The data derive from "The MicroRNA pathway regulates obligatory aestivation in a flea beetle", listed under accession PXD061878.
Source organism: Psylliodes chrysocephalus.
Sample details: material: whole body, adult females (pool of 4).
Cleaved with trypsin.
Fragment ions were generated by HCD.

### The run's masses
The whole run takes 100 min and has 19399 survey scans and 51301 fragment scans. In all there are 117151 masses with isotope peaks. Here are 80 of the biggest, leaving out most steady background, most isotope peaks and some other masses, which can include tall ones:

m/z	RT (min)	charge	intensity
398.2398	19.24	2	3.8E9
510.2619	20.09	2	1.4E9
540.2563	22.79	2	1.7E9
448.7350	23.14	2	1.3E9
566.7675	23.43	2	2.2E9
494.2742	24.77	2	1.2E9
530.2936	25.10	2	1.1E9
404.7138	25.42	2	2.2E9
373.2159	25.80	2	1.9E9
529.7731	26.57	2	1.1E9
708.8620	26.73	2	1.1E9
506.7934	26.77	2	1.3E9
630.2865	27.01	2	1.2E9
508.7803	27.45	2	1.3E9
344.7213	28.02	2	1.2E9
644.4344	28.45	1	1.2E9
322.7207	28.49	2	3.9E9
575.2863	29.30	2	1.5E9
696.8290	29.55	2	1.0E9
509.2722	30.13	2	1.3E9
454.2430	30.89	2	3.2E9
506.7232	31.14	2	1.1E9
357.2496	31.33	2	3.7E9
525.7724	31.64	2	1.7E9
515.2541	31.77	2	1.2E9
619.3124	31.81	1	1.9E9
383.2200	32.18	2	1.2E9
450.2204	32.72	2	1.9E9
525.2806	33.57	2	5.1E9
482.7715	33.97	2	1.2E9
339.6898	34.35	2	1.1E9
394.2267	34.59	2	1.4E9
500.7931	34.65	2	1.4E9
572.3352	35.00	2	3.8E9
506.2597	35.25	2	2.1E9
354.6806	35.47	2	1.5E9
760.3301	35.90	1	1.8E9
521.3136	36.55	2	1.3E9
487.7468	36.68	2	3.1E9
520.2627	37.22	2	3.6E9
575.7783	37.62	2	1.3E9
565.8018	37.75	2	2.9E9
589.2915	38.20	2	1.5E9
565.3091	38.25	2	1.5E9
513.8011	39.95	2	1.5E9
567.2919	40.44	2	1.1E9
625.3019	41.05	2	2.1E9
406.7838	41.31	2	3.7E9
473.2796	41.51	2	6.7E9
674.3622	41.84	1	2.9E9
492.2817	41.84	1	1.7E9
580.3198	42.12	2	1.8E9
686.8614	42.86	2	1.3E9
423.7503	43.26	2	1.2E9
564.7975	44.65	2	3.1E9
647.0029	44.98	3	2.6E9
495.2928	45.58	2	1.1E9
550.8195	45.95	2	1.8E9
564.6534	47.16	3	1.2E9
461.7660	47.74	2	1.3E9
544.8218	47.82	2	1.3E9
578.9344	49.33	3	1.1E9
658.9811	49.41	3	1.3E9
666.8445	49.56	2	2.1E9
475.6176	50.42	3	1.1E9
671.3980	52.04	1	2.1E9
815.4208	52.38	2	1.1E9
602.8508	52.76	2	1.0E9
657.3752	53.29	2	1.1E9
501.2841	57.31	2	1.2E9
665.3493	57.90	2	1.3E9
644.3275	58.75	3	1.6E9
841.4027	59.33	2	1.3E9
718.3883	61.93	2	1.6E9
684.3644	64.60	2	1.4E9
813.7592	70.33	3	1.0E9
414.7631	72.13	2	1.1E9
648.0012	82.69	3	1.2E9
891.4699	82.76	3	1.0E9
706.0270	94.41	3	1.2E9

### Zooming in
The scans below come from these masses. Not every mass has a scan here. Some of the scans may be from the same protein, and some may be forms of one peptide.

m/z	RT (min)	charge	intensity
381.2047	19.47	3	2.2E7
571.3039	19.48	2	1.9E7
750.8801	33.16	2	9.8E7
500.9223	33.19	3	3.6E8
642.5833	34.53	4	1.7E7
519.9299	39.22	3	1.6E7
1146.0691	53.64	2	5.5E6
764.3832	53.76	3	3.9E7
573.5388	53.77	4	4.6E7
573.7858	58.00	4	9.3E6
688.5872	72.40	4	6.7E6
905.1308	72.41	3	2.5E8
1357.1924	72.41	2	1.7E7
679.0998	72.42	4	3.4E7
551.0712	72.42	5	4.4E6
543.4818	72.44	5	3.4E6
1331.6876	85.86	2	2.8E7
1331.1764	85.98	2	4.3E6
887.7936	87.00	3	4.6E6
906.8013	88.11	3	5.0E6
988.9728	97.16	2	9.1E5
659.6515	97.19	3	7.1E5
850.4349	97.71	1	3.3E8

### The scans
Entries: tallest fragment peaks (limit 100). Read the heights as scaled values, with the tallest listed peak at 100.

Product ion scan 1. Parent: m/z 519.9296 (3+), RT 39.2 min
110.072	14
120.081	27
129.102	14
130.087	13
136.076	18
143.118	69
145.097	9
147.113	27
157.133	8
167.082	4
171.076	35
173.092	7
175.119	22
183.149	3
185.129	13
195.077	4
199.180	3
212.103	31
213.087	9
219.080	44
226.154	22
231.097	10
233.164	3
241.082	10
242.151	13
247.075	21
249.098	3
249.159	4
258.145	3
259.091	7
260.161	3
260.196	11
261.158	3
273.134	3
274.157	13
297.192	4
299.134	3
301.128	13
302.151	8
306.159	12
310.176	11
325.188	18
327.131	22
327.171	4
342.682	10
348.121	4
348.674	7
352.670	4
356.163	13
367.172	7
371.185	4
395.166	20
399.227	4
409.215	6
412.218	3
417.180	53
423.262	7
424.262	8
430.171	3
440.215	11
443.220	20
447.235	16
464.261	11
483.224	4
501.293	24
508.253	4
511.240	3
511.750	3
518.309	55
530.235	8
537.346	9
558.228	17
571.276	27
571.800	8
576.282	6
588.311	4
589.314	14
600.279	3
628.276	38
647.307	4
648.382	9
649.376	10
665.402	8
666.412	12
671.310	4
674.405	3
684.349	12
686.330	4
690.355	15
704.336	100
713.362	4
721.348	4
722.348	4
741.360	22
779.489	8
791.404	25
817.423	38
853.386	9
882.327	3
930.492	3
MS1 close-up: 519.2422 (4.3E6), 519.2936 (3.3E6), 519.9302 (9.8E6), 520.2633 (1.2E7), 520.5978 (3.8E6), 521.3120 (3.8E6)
Suggested sequence: (+57.02)-IMDPNIIGAEHYK - 75%
From: ATP synthase subunit beta (PSYICH_LOCUS10510, A0A9P0GE64), if the peptide is right
Interpreted peaks:
ion	m/z
y1	147.113
y2	310.176
y3	447.235
y4	576.282
y5	647.307
y6	704.336
y6^2+	352.670
y7	817.423
y7^2+	409.215
y8	930.492
b2	302.151
b3	417.180
b5	628.276
b6	741.360
y1-H2O	129.102
y1-NH3	130.087
y6-H2O	686.330
a1	143.118
a2	274.157
a5	600.279
a6	713.362
int. IGA	242.151
int. PNI	325.188
int. DPN	327.131
int. GAEH	395.166
int. EHY	430.171
int. DPNI	440.215
Imm-H	110.072
Imm-Y	136.076

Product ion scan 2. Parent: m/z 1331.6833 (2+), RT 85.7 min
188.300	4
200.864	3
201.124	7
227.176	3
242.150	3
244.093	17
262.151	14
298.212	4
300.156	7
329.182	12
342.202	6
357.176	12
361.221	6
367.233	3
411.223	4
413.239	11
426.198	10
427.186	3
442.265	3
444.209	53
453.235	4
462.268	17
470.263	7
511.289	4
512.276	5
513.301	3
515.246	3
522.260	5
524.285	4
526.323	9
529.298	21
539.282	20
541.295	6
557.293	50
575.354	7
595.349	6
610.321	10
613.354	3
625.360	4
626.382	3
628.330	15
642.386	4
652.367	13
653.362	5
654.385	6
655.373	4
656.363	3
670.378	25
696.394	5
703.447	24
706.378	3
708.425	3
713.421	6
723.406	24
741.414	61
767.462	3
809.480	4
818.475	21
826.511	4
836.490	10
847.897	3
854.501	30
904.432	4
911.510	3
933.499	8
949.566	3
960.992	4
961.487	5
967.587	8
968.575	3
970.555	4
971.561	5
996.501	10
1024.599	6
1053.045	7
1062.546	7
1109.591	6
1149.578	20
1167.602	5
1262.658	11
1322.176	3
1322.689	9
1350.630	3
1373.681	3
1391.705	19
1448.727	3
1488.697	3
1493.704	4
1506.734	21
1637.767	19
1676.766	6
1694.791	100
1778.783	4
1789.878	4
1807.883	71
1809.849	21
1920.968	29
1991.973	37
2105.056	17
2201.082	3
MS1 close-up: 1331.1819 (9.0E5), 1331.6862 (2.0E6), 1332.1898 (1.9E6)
Suggested sequence: SLQDIIAILGMDELSEDDKLTVSR as its M+1 isotope - 99%
From: ATP synthase subunit beta (PSYICH_LOCUS10510, A0A9P0GE64)
Interpreted peaks:
ion	m/z
y2	262.151
y3	361.221
y4	462.268
y5	575.354
y6	703.447
y7	818.475
y8	933.499
y9	1062.546
y10	1149.578
y11	1262.658
y12	1391.705
y13	1506.734
y14	1637.767
y15	1694.791
y15^2+	847.897
y16	1807.883
y16^2+	904.432
y17	1920.968
y17^2+	960.992
y18^2+	996.501
y19	2105.056
y19^2+	1053.045
y20^2+	1109.591
b2	201.124
b3	329.182
b4	444.209
b5	557.293
b6	670.378
b7	741.414
b8	854.501
b9	967.587
b10	1024.599
y12-H2O	1373.681
y15-H2O	1676.766
y16-H2O	1789.878
b4-H2O	426.198
b4-NH3	427.186
b5-H2O	539.282
b6-H2O	652.367
b7-H2O	723.406
b8-H2O	836.490
b9-H2O	949.566
a5	529.298
a6	642.386
a7	713.421
precursor-H2O^2+	1322.176
precursor-NH3^2+	1322.689
int. II	227.176
int. LQ	242.150
int. QD	244.093
int. IIA	298.212
int. DII	342.202
int. LQD	357.176
int. DIIA	413.239
int. LQDI	470.263
y17^2+ iso1	961.487

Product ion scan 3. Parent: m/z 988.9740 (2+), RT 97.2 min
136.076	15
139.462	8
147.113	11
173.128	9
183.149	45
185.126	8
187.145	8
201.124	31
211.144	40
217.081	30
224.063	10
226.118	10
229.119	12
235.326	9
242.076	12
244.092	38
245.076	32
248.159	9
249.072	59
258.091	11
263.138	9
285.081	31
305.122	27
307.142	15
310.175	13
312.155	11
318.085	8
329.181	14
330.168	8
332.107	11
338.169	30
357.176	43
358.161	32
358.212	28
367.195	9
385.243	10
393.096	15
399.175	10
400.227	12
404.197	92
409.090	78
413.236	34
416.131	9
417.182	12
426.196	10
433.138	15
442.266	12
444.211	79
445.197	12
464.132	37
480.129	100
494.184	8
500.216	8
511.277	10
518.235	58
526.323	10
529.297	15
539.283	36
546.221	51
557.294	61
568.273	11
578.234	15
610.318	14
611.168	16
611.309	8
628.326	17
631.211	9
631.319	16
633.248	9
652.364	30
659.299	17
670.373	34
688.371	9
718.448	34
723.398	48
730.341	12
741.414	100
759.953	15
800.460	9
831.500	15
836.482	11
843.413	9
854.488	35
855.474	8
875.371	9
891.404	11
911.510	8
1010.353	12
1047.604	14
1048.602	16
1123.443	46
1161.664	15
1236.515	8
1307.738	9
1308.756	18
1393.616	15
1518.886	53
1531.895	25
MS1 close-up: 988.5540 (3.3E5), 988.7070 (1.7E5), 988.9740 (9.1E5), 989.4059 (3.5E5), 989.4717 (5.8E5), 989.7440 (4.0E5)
Suggested sequence: SLQDIIAILGMDELSEDD - 99%
From: ATP synthase subunit beta (PSYICH_LOCUS10510, A0A9P0GE64)
Interpreted peaks:
ion	m/z
y2	249.072
y5	578.234
y9	1010.353
y10	1123.443
y11	1236.515
b2	201.124
b3	329.181
b4	444.211
b5	557.294
b6	670.373
b7	741.414
b8	854.488
b3-NH3	312.155
b4-H2O	426.196
b5-H2O	539.283
b6-H2O	652.364
b7-H2O	723.398
b8-H2O	836.482
a2	173.128
a5	529.297
int. ELS	330.168
int. SED	332.107
int. LQD	357.176
int. DEL	358.161
int. DIIA	413.236
int. LGMD	417.182
int. GMDE	433.138

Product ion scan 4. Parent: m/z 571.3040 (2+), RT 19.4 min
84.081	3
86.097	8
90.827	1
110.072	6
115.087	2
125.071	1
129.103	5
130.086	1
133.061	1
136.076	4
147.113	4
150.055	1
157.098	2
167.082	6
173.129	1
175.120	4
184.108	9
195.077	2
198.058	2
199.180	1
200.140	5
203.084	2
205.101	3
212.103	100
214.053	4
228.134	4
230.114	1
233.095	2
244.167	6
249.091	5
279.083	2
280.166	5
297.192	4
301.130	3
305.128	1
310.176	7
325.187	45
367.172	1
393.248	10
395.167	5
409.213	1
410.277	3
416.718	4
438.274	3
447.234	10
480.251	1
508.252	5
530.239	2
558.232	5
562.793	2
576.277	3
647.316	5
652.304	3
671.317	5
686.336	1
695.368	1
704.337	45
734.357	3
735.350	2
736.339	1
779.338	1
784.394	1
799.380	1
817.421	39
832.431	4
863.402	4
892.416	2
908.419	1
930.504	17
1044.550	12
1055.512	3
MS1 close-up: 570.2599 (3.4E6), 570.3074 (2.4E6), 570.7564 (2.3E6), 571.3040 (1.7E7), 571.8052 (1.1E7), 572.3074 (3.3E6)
Suggested sequence: PNIIGAEHYK - 99%
From: ATP synthase subunit beta (PSYICH_LOCUS10510, A0A9P0GE64)
Interpreted peaks:
ion	m/z
y1	147.113
y2	310.176
y3	447.234
y4	576.277
y5	647.316
y6	704.337
y7	817.421
y7^2+	409.213
y8	930.504
y9	1044.550
b2	212.103
b3	325.187
b4	438.274
b7	695.368
b8	832.431
b8^2+	416.718
y1-H2O	129.103
y1-NH3	130.086
b2-NH3	195.077
a2	184.108
a3	297.192
a4	410.277
precursor-NH3^2+	562.793
int. NI-CO	200.140
int. NI	228.134
int. HY	301.130
int. GAEH	395.167
Imm-K-NH3	84.081
Imm-L/I	86.097
Imm-H	110.072
Imm-Y	136.076

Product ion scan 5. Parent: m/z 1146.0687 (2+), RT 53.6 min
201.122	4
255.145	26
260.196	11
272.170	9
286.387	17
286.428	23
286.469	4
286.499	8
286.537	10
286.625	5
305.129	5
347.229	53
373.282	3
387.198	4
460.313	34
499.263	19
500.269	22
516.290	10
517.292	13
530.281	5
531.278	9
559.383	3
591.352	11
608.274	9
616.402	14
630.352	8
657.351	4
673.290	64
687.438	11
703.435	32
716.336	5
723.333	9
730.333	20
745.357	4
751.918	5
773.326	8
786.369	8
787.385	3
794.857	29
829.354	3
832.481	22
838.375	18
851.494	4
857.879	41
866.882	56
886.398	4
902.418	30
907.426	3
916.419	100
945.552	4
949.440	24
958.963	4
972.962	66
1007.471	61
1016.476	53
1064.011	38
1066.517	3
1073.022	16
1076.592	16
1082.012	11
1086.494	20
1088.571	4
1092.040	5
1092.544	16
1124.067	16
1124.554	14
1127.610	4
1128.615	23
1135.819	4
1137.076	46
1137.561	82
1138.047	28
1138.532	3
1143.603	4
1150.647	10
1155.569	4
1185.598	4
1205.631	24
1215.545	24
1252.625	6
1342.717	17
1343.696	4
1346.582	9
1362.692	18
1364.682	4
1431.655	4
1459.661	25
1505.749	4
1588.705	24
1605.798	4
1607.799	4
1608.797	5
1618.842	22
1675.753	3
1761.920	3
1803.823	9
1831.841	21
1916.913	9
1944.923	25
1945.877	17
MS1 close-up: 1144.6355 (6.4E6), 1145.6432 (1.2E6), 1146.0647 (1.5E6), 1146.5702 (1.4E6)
Suggested sequence: TREGNDLYHEMIESGVISLK - 99%
From: ATP synthase subunit beta (PSYICH_LOCUS10510, A0A9P0GE64)
Interpreted peaks:
ion	m/z
y2	260.196
y3	347.229
y4	460.313
y5	559.383
y6	616.402
y7	703.435
y8	832.481
y9	945.552
y10	1076.592
y11	1205.631
y12	1342.717
y13	1505.749
y14	1618.842
b3	387.198
b6	673.290
b7	786.369
b8	949.440
b9	1086.494
b10	1215.545
b10^2+	608.274
b11	1346.582
b12	1459.661
b12^2+	730.333
b13	1588.705
b13^2+	794.857
b14	1675.753
b14^2+	838.375
b15^2+	866.882
b16	1831.841
b16^2+	916.419
b17	1944.923
b17^2+	972.962
b18^2+	1016.476
b19^2+	1073.022
b14-H2O^2+	829.354
b15-H2O^2+	857.879
b16-H2O^2+	907.426
b18-H2O^2+	1007.471
b19-H2O^2+	1064.011
a16	1803.823
a17	1916.913
precursor-H2O^2+	1137.076
precursor-NH3^2+	1137.561
int. IS	201.122

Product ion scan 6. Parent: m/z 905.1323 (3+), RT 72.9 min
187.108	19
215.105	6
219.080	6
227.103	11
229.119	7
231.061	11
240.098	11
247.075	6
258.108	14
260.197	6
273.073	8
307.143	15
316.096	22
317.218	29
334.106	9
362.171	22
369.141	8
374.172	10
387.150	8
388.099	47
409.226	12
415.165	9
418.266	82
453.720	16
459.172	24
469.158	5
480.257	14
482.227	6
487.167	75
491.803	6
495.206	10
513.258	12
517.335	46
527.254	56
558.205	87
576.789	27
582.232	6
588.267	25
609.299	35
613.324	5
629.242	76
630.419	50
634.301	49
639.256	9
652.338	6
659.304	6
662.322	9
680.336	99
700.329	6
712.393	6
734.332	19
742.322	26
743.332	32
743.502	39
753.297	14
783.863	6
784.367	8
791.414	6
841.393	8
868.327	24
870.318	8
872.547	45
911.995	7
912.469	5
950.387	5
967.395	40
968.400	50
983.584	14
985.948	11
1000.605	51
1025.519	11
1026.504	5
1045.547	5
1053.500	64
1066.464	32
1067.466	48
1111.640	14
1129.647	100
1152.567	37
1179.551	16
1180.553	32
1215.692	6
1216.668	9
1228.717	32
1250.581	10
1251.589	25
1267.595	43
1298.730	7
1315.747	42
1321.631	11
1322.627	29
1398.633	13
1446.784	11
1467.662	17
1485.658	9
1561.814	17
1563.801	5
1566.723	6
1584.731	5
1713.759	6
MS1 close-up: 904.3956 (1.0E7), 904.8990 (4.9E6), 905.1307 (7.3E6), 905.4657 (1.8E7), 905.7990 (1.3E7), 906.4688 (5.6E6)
Suggested sequence: ASIHAEAPEFVDMSVEQEILVTGIK - 99%
From: ATP synthase subunit beta (PSYICH_LOCUS10510, A0A9P0GE64)
Interpreted peaks:
ion	m/z
y2	260.197
y3	317.218
y4	418.266
y5	517.335
y6	630.419
y7	743.502
y8	872.547
y9	1000.605
y10	1129.647
y11	1228.717
y12	1315.747
y13	1446.784
y14	1561.814
b5	480.257
b6	609.299
b7	680.336
b9^2+	453.720
b10	1053.500
b10^2+	527.254
b11	1152.567
b11^2+	576.789
b12	1267.595
b12^2+	634.301
b13	1398.633
b14	1485.658
b14^2+	743.332
b15	1584.731
b18^2+	985.948
y9-NH3	983.584
y9-H2O^2+	491.803
y10-H2O	1111.640
y12-NH3	1298.730
b7-H2O	662.322
b14-H2O	1467.662
b14-H2O^2+	734.332
b15-H2O	1566.723
b15-H2O^2+	783.863
a7	652.338
int. SV	187.108
int. VD	215.105
int. MS	219.080
int. PE	227.103
int. VE	229.119
int. EQ-H2O	240.098
int. DM	247.075
int. EQ	258.108
int. DMS-H2O	316.096
int. DMS	334.106
int. FVD	362.171
int. EQE-H2O	369.141
int. PEF	374.172
int. EQE	387.150
int. PEFVD	588.267
b15-H2O^2+ iso1	784.367

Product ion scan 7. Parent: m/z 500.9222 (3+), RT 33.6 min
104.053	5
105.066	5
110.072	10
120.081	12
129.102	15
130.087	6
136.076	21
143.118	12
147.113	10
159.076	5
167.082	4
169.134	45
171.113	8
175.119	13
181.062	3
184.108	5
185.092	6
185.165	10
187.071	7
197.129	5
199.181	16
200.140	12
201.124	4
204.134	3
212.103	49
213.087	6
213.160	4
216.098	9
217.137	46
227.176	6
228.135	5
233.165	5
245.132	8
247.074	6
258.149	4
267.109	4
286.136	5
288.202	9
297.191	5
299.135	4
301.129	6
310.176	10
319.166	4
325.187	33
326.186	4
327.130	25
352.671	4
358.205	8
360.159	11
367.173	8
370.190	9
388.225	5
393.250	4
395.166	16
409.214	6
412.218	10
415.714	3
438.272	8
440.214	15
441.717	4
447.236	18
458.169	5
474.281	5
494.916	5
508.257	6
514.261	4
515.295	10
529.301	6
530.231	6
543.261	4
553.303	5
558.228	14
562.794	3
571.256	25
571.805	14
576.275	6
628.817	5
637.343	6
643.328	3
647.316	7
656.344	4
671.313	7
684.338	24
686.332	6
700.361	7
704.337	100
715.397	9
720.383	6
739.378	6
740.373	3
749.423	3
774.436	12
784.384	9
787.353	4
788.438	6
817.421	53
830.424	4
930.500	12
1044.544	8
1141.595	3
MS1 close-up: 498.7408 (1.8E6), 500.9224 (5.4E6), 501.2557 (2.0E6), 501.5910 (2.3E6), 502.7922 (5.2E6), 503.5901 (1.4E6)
Relative to scan 4, the neutral mass is about 359.15 Da heavier. Shared peaks include that scan's y3, y4, y5, y6, y7, y7^2+, y8 and y9. Moved by the same mass: scan 4's b2 to 571.256 (b5 here), b3 to 684.338 (b6 here).
Suggested sequence: IMDPNIIGAEHYK - 99%
From: ATP synthase subunit beta (PSYICH_LOCUS10510, A0A9P0GE64)
Interpreted peaks:
ion	m/z
y1	147.113
y2	310.176
y3	447.236
y4	576.275
y5	647.316
y6	704.337
y6^2+	352.671
y7	817.421
y7^2+	409.214
y8	930.500
y9	1044.544
y10	1141.595
y11^2+	628.817
b2	245.132
b3	360.159
b5	571.256
b6	684.338
y1-H2O	129.102
y1-NH3	130.087
y6-H2O	686.332
y9-NH3^2+	514.261
y10-NH3^2+	562.794
a2	217.137
a5	543.261
a6	656.344
precursor-H2O^3+	494.916
int. PNI	325.187
int. DPN	327.130
int. GAEH	395.166
int. PNII	438.272
int. DPNI	440.214
int. MDPN	458.169
Imm-M	104.053
Imm-H	110.072
Imm-Y	136.076

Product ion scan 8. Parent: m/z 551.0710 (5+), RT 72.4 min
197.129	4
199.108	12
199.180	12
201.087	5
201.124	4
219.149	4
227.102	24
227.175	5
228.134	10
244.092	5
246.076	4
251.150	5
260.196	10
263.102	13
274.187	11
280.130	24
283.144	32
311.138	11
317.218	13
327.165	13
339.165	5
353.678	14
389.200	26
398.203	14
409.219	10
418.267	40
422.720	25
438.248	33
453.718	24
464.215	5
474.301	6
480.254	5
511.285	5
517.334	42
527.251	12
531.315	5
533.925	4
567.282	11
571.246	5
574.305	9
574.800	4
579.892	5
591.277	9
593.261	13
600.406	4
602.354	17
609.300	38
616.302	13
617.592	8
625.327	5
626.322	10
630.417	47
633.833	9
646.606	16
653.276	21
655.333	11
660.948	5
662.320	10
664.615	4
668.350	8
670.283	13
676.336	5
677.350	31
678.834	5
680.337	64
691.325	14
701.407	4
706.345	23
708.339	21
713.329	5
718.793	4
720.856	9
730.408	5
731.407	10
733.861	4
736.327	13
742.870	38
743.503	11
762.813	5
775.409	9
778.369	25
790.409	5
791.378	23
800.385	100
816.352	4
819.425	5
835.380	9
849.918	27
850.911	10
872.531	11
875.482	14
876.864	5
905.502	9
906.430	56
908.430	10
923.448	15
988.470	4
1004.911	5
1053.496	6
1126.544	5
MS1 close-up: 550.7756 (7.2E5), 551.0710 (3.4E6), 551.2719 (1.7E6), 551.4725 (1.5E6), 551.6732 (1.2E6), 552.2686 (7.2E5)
Compared with scan 6, the neutral mass is about 37.94 Da heavier. Shared peaks include scan 6's b10, b10^2+, y2, y3, y4, y5, y6 and y7. Moved by the same mass, divided by the ion's charge: that scan's b18^2+ to 1004.911.
Suggested sequence: ASIHAEAPEFVDMSVEQEILVTGIK and a calcium ion in place of two protons (+37.947 Da), position not fixed by the fragments - 90%
From: ATP synthase subunit beta (PSYICH_LOCUS10510, A0A9P0GE64)
Interpreted peaks:
ion	m/z
y2	260.196
y3	317.218
y4	418.267
y5	517.334
y6	630.417
y7	743.503
y11^2+	633.833
y12^2+	677.350
y13^2+	742.870
y14^2+	800.385
y15^2+	849.918
y16^2+	923.448
b4	409.219
b5	480.254
b6	609.300
b7	680.337
b8^2+	389.200
b9	906.430
b9^2+	453.718
b10	1053.496
b10^2+	527.251
b18^2+	1004.911
y4-NH3^2+	201.124
y11-NH3^2+	625.327
y12-H2O^2+	668.350
y13-H2O^2+	733.861
y14-H2O^2+	791.378
b7-H2O	662.320
int. PE-CO	199.108
int. IL-CO	199.180
int. AE	201.087
int. PE	227.102
int. IL	227.175
int. IH	251.150

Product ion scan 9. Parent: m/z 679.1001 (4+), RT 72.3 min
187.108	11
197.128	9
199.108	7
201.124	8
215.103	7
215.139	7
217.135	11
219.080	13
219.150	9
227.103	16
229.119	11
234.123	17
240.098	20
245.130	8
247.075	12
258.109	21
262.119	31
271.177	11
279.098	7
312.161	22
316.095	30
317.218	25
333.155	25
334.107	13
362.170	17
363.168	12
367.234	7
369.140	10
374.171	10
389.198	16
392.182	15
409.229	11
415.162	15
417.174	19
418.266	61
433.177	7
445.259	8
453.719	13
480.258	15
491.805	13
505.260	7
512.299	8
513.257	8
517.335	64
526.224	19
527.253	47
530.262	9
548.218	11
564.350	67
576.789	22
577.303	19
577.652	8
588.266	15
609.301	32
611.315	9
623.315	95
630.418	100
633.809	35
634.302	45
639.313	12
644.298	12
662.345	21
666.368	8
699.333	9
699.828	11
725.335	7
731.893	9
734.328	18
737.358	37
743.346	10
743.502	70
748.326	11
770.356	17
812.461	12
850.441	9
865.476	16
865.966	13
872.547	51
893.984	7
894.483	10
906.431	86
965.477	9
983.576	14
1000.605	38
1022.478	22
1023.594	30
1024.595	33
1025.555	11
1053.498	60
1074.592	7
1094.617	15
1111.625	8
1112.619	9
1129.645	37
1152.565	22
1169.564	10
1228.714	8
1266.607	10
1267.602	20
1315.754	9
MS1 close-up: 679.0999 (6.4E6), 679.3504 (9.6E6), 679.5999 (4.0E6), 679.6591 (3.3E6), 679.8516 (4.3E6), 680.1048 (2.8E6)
The same neutral mass as scan 6, at another charge. Recurring here: scan 6's y5, y6, y7, y8, y9, y10, y11 and y12.
Suggested sequence: ASIHAEAPEFVDMSVEQEILVTGIK - 99%
From: ATP synthase subunit beta (PSYICH_LOCUS10510, A0A9P0GE64)
Interpreted peaks:
ion	m/z
y3	317.218
y4	418.266
y5	517.335
y6	630.418
y7	743.502
y8	872.547
y9	1000.605
y10	1129.645
y11	1228.714
y12	1315.754
y22^4+	611.315
b5	480.258
b6	609.301
b8^2+	389.198
b9	906.431
b9^2+	453.719
b10	1053.498
b10^2+	527.253
b11	1152.565
b11^2+	576.789
b12	1267.602
b12^2+	634.302
b13^2+	699.828
y4-NH3^2+	201.124
y9-NH3	983.576
y9-H2O^2+	491.805
y10-NH3	1112.619
b14-H2O^2+	734.328
int. SV	187.108
int. PE-CO	199.108
int. VD	215.103
int. MS	219.080
int. PE	227.103
int. VE	229.119
int. EQ-H2O	240.098
int. DM	247.075
int. EQ	258.109
int. DMS-H2O	316.095
int. DMS	334.107
int. FVD	362.170
int. PEF	374.171
int. VDMS	433.177
int. PEFVD	588.266
Probably co-isolated: FSQYIMPFGDLNPTYSR (3+), giving b3 363.168, y5 623.315, b5 639.313, y6 737.358, b6 770.356, y7 850.441, y10 1169.564, y11 1266.607

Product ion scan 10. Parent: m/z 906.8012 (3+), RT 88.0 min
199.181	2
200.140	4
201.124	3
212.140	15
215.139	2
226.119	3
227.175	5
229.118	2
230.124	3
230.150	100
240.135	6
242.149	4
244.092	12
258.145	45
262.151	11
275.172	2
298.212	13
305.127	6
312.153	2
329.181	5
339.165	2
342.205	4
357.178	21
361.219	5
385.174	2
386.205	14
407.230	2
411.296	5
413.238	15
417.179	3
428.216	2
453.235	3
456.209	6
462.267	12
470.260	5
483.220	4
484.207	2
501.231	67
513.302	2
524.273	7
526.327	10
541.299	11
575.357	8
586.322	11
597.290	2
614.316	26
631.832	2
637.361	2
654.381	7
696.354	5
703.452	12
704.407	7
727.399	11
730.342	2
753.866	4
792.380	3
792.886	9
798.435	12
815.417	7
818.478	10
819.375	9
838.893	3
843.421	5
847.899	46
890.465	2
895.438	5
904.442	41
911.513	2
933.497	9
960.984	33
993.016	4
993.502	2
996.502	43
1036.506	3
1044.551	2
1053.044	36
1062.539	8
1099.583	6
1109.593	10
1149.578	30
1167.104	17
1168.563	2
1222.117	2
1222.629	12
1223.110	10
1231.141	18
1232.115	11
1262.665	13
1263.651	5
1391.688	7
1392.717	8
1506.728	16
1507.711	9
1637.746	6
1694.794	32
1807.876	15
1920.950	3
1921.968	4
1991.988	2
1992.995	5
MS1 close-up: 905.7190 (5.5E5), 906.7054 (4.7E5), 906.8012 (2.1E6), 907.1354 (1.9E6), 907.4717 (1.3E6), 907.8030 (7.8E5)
Suggested sequence: (+57.02)-SLQDIIAILGMDELSEDDKLTVSR - 65%
From: ATP synthase subunit beta (PSYICH_LOCUS10510, A0A9P0GE64), if the peptide is right
Interpreted peaks:
ion	m/z
y2	262.151
y3	361.219
y4	462.267
y5	575.357
y6	703.452
y7	818.478
y8	933.497
y9	1062.539
y10	1149.578
y11	1262.665
y11^2+	631.832
y12	1391.688
y12^2+	696.354
y13	1506.728
y13^2+	753.866
y15	1694.794
y15^2+	847.899
y16	1807.876
y16^2+	904.442
y17	1920.950
y17^2+	960.984
y18	1991.988
y18^2+	996.502
y19^2+	1053.044
y20^2+	1109.593
y21^2+	1167.104
y22^2+	1231.141
b2	258.145
b3	386.205
b4	501.231
b5	614.316
b6	727.399
b7	798.435
b8	911.513
y15-H2O^2+	838.893
y16-H2O^2+	895.438
y22-H2O^2+	1222.117
y22-NH3^2+	1222.629
b2-H2O	240.135
b4-H2O	483.220
b4-NH3	484.207
b5-NH3	597.290
b23-H2O^2+	1263.651
a2	230.150
a5	586.322
int. II-CO	199.181
int. LS	201.124
int. LT	215.139
int. II	227.175
int. DI	229.118
int. LQ	242.149
int. QD	244.092
int. IIA	298.212
int. DII	342.205
int. LQD	357.178
int. IIAI	411.296
int. DIIA	413.238
int. LGMD	417.179
int. LQDI	470.260
y17 iso1	1921.968
y18 iso1	1992.995

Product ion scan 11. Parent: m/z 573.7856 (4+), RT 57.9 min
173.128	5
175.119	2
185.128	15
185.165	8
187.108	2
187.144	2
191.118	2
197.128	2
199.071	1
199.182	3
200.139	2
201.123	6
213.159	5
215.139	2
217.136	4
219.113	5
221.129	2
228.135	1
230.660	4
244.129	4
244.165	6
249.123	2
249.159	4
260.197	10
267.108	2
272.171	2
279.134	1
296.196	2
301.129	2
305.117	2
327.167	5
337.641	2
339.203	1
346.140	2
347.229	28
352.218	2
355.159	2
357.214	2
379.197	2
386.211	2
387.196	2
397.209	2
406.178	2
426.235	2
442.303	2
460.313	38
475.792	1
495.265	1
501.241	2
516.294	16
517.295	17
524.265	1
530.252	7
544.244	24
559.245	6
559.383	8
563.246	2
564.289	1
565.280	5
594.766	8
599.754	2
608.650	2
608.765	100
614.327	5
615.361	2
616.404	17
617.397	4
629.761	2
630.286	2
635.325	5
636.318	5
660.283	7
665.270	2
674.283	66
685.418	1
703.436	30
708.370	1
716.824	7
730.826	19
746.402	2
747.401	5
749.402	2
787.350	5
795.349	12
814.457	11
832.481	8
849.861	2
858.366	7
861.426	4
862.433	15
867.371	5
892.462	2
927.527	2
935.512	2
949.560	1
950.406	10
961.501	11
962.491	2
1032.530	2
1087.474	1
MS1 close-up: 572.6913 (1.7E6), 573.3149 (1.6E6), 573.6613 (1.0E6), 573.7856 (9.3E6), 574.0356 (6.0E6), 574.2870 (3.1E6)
Against scan 5, the neutral mass is about 0.99 Da heavier. Shared peaks include that scan's b3, y2, y3, y4, y5, y6, y7 and y8. Shifted by that mass, divided by the ion's charge: that scan's b6 to 674.283, b7 to 787.350, b9 to 1087.474, b10^2+ to 608.765, b12^2+ to 730.826.
Suggested sequence: TREGN(+0.98)DLYHEMIESGVISLK - 95%
From: ATP synthase subunit beta (PSYICH_LOCUS10510, A0A9P0GE64)
Interpreted peaks:
ion	m/z
y2	260.197
y3	347.229
y4	460.313
y4^2+	230.660
y5	559.383
y6	616.404
y7	703.436
y7^2+	352.218
y8	832.481
b3	387.196
b5	559.245
b6	674.283
b6^2+	337.641
b7	787.350
b9	1087.474
b9^2+	544.244
b10^2+	608.765
b10^3+	406.178
b12^2+	730.826
b13^2+	795.349
b15^2+	867.371
y4-H2O	442.303
y7-H2O	685.418
y8-H2O	814.457
b10-H2O^2+	599.754
b11-H2O^2+	665.270
b15-H2O^2+	858.366
int. IS-CO	173.128
int. VI-CO	185.165
int. IS	201.123
int. VI	213.159
int. SGV	244.129
int. HE	267.108
int. YH	301.129
int. SGVI	357.214

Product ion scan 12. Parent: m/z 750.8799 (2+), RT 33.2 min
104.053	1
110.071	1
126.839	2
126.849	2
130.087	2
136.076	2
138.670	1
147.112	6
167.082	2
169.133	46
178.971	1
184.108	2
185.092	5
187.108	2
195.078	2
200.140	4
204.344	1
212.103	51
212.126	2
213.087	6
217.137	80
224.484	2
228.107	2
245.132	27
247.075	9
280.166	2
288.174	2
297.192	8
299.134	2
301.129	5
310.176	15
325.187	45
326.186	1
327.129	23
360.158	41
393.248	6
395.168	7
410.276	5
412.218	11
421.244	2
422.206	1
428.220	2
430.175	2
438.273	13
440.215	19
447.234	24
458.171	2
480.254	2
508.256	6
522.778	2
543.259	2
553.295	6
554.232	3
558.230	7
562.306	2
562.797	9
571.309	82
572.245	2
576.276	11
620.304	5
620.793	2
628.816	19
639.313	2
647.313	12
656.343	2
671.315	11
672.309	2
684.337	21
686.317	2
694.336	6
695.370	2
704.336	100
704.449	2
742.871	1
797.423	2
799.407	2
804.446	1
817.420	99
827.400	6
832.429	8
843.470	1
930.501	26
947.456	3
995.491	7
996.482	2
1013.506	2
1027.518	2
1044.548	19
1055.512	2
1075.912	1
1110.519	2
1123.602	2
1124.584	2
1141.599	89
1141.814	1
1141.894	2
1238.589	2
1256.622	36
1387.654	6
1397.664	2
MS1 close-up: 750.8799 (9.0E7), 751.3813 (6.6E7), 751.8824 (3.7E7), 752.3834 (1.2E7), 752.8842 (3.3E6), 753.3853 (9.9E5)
Same neutral mass as scan 7, in a different charge state and at about the same time. Shared peaks include that scan's y4, y5, y6, y7, y8, y9, y10 and y11^2+.
Suggested sequence: IMDPNIIGAEHYK - 99%
From: ATP synthase subunit beta (PSYICH_LOCUS10510, A0A9P0GE64)
Interpreted peaks:
ion	m/z
y1	147.112
y2	310.176
y3	447.234
y4	576.276
y5	647.313
y6	704.336
y7	817.420
y8	930.501
y9	1044.548
y9^2+	522.778
y10	1141.599
y10^2+	571.309
y11	1256.622
y11^2+	628.816
y12	1387.654
y12^2+	694.336
b2	245.132
b3	360.158
b6	684.337
b7	797.423
y1-NH3	130.087
y7-H2O	799.407
y9-NH3	1027.518
y11-NH3^2+	620.304
b5-NH3	554.232
a2	217.137
a6	656.343
int. PN-CO	184.108
int. DP-CO	185.092
int. PN	212.103
int. DP	213.087
int. MD	247.075
int. HY	301.129
int. PNI	325.187
int. DPN	327.129
int. GAEH	395.168
int. PNII	438.273
int. DPNI	440.215
int. MDPN	458.171
Imm-M	104.053
Imm-H	110.071
Imm-Y	136.076

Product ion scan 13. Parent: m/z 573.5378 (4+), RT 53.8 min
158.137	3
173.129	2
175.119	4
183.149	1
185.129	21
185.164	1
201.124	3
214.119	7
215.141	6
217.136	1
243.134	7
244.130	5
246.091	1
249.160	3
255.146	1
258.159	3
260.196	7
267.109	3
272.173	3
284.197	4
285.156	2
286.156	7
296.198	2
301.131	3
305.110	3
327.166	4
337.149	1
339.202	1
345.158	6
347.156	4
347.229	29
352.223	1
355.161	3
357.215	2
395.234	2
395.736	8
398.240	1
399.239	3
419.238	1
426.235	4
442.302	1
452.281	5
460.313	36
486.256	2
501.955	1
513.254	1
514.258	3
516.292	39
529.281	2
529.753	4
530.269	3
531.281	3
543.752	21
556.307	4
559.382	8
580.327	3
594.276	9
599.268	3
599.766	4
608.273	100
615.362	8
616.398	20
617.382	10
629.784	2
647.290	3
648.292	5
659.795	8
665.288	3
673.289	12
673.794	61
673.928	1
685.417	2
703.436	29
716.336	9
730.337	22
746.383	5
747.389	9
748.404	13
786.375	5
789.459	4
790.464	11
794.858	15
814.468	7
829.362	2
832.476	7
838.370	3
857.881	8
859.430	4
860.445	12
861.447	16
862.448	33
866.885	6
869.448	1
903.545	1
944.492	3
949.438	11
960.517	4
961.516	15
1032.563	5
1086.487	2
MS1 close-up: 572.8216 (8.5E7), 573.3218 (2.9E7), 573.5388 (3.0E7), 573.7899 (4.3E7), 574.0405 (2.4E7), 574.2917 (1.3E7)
The same neutral mass as scan 5, in a different charge state and at about the same time. Recurring here: scan 5's b15^2+, y2, y3, y4, y5, y6, y7 and y8.
Suggested sequence: TREGNDLYHEMIESGVISLK - 99%
From: ATP synthase subunit beta (PSYICH_LOCUS10510, A0A9P0GE64)
Interpreted peaks:
ion	m/z
y2	260.196
y3	347.229
y4	460.313
y5	559.382
y6	616.398
y7	703.436
y7^2+	352.223
y8	832.476
b2	258.159
b6	673.289
b6^2+	337.149
b7	786.375
b8	949.438
b9	1086.487
b9^2+	543.752
b10^2+	608.273
b11^2+	673.794
b12^2+	730.337
b13^2+	794.858
b14^2+	838.370
b15^2+	866.885
y4-H2O	442.302
y8-H2O	814.468
b10-H2O^2+	599.268
b10-NH3^2+	599.766
b14-H2O^2+	829.362
b15-H2O^2+	857.881
int. IS-CO	173.129
int. IS	201.124
int. IE-CO	215.141
int. IE	243.134
int. SGV	244.130
int. HE	267.109
int. YH	301.131
int. SGVI	357.215

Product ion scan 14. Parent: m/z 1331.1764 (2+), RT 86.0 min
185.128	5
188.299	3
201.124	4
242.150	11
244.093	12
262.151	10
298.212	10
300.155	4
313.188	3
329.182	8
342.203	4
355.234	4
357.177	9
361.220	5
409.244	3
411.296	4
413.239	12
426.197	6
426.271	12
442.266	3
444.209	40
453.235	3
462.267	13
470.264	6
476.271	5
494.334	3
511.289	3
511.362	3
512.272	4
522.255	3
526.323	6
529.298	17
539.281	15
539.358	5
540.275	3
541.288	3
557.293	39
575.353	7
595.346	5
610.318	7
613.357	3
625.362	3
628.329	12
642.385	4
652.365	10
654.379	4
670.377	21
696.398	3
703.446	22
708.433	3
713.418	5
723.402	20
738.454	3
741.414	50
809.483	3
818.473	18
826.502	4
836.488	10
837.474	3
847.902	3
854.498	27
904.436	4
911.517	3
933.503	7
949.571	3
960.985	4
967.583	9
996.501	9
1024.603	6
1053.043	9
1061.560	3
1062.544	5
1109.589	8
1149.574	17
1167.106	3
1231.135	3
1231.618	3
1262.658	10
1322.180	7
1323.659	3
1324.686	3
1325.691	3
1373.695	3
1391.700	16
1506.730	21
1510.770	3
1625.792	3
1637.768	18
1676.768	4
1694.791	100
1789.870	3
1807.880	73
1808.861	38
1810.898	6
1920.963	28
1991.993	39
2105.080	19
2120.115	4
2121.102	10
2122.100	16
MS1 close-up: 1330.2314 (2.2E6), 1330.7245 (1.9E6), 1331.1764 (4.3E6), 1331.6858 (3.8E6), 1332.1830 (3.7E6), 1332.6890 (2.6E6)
Against scan 3, this peptide measures about 684.40 Da heavier. The peaks in common include scan 3's b2, b3, b4, b5, b6, b7 and b8. Shifted by that mass: scan 3's y5 to 1262.658 (y11 here), y9 to 1694.791 (y15 here), y10 to 1807.880 (y16 here).
Suggested sequence: SLQDIIAILGMDELSEDDKLTVSR - 90%
From: ATP synthase subunit beta (PSYICH_LOCUS10510, A0A9P0GE64)
Interpreted peaks:
ion	m/z
y2	262.151
y3	361.220
y4	462.267
y5	575.353
y6	703.446
y7	818.473
y8	933.503
y9	1062.544
y10	1149.574
y11	1262.658
y12	1391.700
y13	1506.730
y14	1637.768
y15	1694.791
y15^2+	847.902
y16	1807.880
y16^2+	904.436
y17	1920.963
y17^2+	960.985
y18	1991.993
y18^2+	996.501
y19	2105.080
y19^2+	1053.043
y20^2+	1109.589
y21^2+	1167.106
y22^2+	1231.135
b2	201.124
b3	329.182
b4	444.209
b5	557.293
b6	670.377
b7	741.414
b8	854.498
b9	967.583
b10	1024.603
y12-H2O	1373.695
y15-H2O	1676.768
y16-H2O	1789.870
b4-H2O	426.197
b5-H2O	539.281
b6-H2O	652.365
b7-H2O	723.402
b8-H2O	836.488
b8-NH3	837.474
b9-H2O	949.571
a5	529.298
a6	642.385
a7	713.418
a8	826.502
precursor-H2O^2+	1322.180
int. IA	185.128
int. LQ	242.150
int. QD	244.093
int. IIA	298.212
int. DII	342.203
int. AILG	355.234
int. LQD	357.177
int. IIAI	411.296
int. DIIA	413.239
int. LQDI	470.264

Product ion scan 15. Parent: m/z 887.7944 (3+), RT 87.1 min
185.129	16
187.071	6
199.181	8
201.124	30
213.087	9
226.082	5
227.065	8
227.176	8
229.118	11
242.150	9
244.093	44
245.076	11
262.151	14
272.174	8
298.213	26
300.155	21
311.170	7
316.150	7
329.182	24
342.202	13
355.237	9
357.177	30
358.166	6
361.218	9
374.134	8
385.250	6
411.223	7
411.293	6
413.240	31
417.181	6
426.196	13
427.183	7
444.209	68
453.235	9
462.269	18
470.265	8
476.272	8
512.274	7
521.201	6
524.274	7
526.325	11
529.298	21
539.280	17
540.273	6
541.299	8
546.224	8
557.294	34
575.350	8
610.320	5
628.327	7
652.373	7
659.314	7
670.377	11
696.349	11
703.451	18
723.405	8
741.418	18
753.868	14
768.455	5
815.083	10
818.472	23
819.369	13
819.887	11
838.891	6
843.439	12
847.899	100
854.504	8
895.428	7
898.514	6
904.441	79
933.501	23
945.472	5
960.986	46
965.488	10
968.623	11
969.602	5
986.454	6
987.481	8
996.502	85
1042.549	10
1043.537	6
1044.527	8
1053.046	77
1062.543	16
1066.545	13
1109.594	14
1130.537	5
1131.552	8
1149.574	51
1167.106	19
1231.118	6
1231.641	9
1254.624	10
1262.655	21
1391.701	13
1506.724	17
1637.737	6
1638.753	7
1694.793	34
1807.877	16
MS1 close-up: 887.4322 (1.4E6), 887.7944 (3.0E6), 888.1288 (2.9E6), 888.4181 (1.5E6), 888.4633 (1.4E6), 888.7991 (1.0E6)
The same neutral mass as scan 14, in a different charge state. Recurring here: scan 14's y16, y16^2+, y17^2+, y18^2+, y19^2+, y20^2+, y21^2+ and y22^2+.
Suggested sequence: SLQDIIAILGMDELSEDDKLTVSR - 99%
From: ATP synthase subunit beta (PSYICH_LOCUS10510, A0A9P0GE64)
Interpreted peaks:
ion	m/z
y2	262.151
y3	361.218
y4	462.269
y5	575.350
y6	703.451
y7	818.472
y8	933.501
y9	1062.543
y10	1149.574
y11	1262.655
y12	1391.701
y12^2+	696.349
y13	1506.724
y13^2+	753.868
y15	1694.793
y15^2+	847.899
y16	1807.877
y16^2+	904.441
y17^2+	960.986
y18^2+	996.502
y19^2+	1053.046
y20^2+	1109.594
y21^2+	1167.106
y22^2+	1231.118
b2	201.124
b3	329.182
b4	444.209
b5	557.294
b6	670.377
b7	741.418
b8	854.504
y9-H2O	1044.527
y15-H2O^2+	838.891
y16-H2O^2+	895.428
b3-H2O	311.170
b4-H2O	426.196
b4-NH3	427.183
b5-H2O	539.280
b6-H2O	652.373
b7-H2O	723.405
a5	529.298
int. IA	185.129
int. II-CO	199.181
int. DE-H2O	227.065
int. II	227.176
int. DI	229.118
int. LQ	242.150
int. QD	244.093
int. DE	245.076
int. IIA	298.213
int. DII	342.202
int. AILG	355.237
int. LQD	357.177
int. DIIA	413.240
int. LGMD	417.181

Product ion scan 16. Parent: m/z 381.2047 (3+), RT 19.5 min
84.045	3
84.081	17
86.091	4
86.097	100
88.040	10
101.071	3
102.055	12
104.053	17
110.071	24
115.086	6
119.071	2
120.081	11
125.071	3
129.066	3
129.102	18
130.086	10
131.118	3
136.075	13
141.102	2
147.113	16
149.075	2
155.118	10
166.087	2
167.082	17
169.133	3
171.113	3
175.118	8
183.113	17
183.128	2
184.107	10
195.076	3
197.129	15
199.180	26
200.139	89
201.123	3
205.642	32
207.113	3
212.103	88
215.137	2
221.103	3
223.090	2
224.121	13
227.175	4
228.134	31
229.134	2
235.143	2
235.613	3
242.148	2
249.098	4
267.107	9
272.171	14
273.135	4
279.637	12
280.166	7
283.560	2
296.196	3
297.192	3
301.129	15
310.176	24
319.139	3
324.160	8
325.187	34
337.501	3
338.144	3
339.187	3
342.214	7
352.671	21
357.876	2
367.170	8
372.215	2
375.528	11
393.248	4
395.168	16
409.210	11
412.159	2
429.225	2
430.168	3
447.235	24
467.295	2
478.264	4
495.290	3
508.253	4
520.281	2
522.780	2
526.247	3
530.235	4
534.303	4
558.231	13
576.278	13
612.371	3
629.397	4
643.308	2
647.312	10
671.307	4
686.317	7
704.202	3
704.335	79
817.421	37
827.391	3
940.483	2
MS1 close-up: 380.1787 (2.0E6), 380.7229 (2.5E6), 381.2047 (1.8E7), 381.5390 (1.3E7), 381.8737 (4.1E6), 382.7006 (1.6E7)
Same neutral mass as scan 4, in a different charge state and at about the same time. Recurring here: that scan's y1, y2, y3, y4, y5, y6, y7 and y7^2+.
Suggested sequence: PNIIGAEHYK - 99%
From: ATP synthase subunit beta (PSYICH_LOCUS10510, A0A9P0GE64)
Interpreted peaks:
ion	m/z
y1	147.113
y2	310.176
y3	447.235
y3^2+	224.121
y4	576.278
y5	647.312
y5^2+	324.160
y6	704.335
y6^2+	352.671
y7	817.421
y7^2+	409.210
y9^2+	522.780
b2	212.103
b3	325.187
b5	495.290
y1-H2O	129.102
y1-NH3	130.086
y3-H2O	429.225
y4-H2O^2+	279.637
y6-H2O	686.317
b2-NH3	195.076
b5-NH3	478.264
a2	184.107
a3	297.192
a5	467.295
precursor-NH3^3+	375.528
int. GA-CO	101.071
int. GA	129.066
int. IG	171.113
int. II-CO	199.180
int. NI-CO	200.139
int. II	227.175
int. NI	228.134
int. IGA	242.148
int. EH-H2O	249.098
int. EH	267.107
int. HY-CO	273.135
int. HY	301.129
int. AEH	338.144
int. GAEH	395.168
Imm-E-H2O	84.045
Imm-K-NH3	84.081
Imm-L/I	86.097
Imm-E	102.055
Imm-H	110.071
Imm-Y	136.075

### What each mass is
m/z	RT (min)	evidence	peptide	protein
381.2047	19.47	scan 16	PNIIGAEHYK	ATP synthase subunit beta (A0A9P0GE64)
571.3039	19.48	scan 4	PNIIGAEHYK	ATP synthase subunit beta (A0A9P0GE64)
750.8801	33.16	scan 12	IMDPNIIGAEHYK	ATP synthase subunit beta (A0A9P0GE64)
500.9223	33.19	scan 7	IMDPNIIGAEHYK	ATP synthase subunit beta (A0A9P0GE64)
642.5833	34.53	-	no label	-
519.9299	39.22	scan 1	(+57.02)-IMDPNIIGAEHYK (uncertain)	ATP synthase subunit beta (A0A9P0GE64), if the peptide is right
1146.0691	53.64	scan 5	TREGNDLYHEMIESGVISLK	ATP synthase subunit beta (A0A9P0GE64)
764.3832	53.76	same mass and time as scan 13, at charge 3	TREGNDLYHEMIESGVISLK	ATP synthase subunit beta (A0A9P0GE64)
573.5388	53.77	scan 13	TREGNDLYHEMIESGVISLK	ATP synthase subunit beta (A0A9P0GE64)
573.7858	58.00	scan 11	TREGN(+0.98)DLYHEMIESGVISLK	ATP synthase subunit beta (A0A9P0GE64)
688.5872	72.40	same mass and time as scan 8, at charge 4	ASIHAEAPEFVDMSVEQEILVTGIK, carrying a calcium ion in place of two protons (+37.947 Da) at an undetermined site	ATP synthase subunit beta (A0A9P0GE64)
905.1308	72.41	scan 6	ASIHAEAPEFVDMSVEQEILVTGIK	ATP synthase subunit beta (A0A9P0GE64)
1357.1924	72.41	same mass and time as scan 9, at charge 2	ASIHAEAPEFVDMSVEQEILVTGIK	ATP synthase subunit beta (A0A9P0GE64)
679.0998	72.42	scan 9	ASIHAEAPEFVDMSVEQEILVTGIK	ATP synthase subunit beta (A0A9P0GE64)
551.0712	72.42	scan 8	ASIHAEAPEFVDMSVEQEILVTGIK with a calcium ion in place of two protons (+37.947 Da); the site is not settled	ATP synthase subunit beta (A0A9P0GE64)
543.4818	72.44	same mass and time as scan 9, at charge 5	ASIHAEAPEFVDMSVEQEILVTGIK	ATP synthase subunit beta (A0A9P0GE64)
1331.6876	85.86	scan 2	SLQDIIAILGMDELSEDDKLTVSR as its M+1 isotope	ATP synthase subunit beta (A0A9P0GE64)
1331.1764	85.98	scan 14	SLQDIIAILGMDELSEDDKLTVSR	ATP synthase subunit beta (A0A9P0GE64)
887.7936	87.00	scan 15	SLQDIIAILGMDELSEDDKLTVSR	ATP synthase subunit beta (A0A9P0GE64)
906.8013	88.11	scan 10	(+57.02)-SLQDIIAILGMDELSEDDKLTVSR (uncertain)	ATP synthase subunit beta (A0A9P0GE64), if the peptide is right
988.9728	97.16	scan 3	SLQDIIAILGMDELSEDD	ATP synthase subunit beta (A0A9P0GE64)
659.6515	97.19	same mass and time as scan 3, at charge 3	SLQDIIAILGMDELSEDD	ATP synthase subunit beta (A0A9P0GE64)
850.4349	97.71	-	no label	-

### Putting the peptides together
- Scans 2, 3, 4, 5, 6, 7, 8, 9, 11, 12, 13, 14, 15 and 16: 6 peptides of ATP synthase subunit beta (PSYICH_LOCUS10510, A0A9P0GE64). These scans cover residues 154-178, 230-249, 397-409 and 423-446 of its 517 residues. Scans 1 and 10 may belong here too.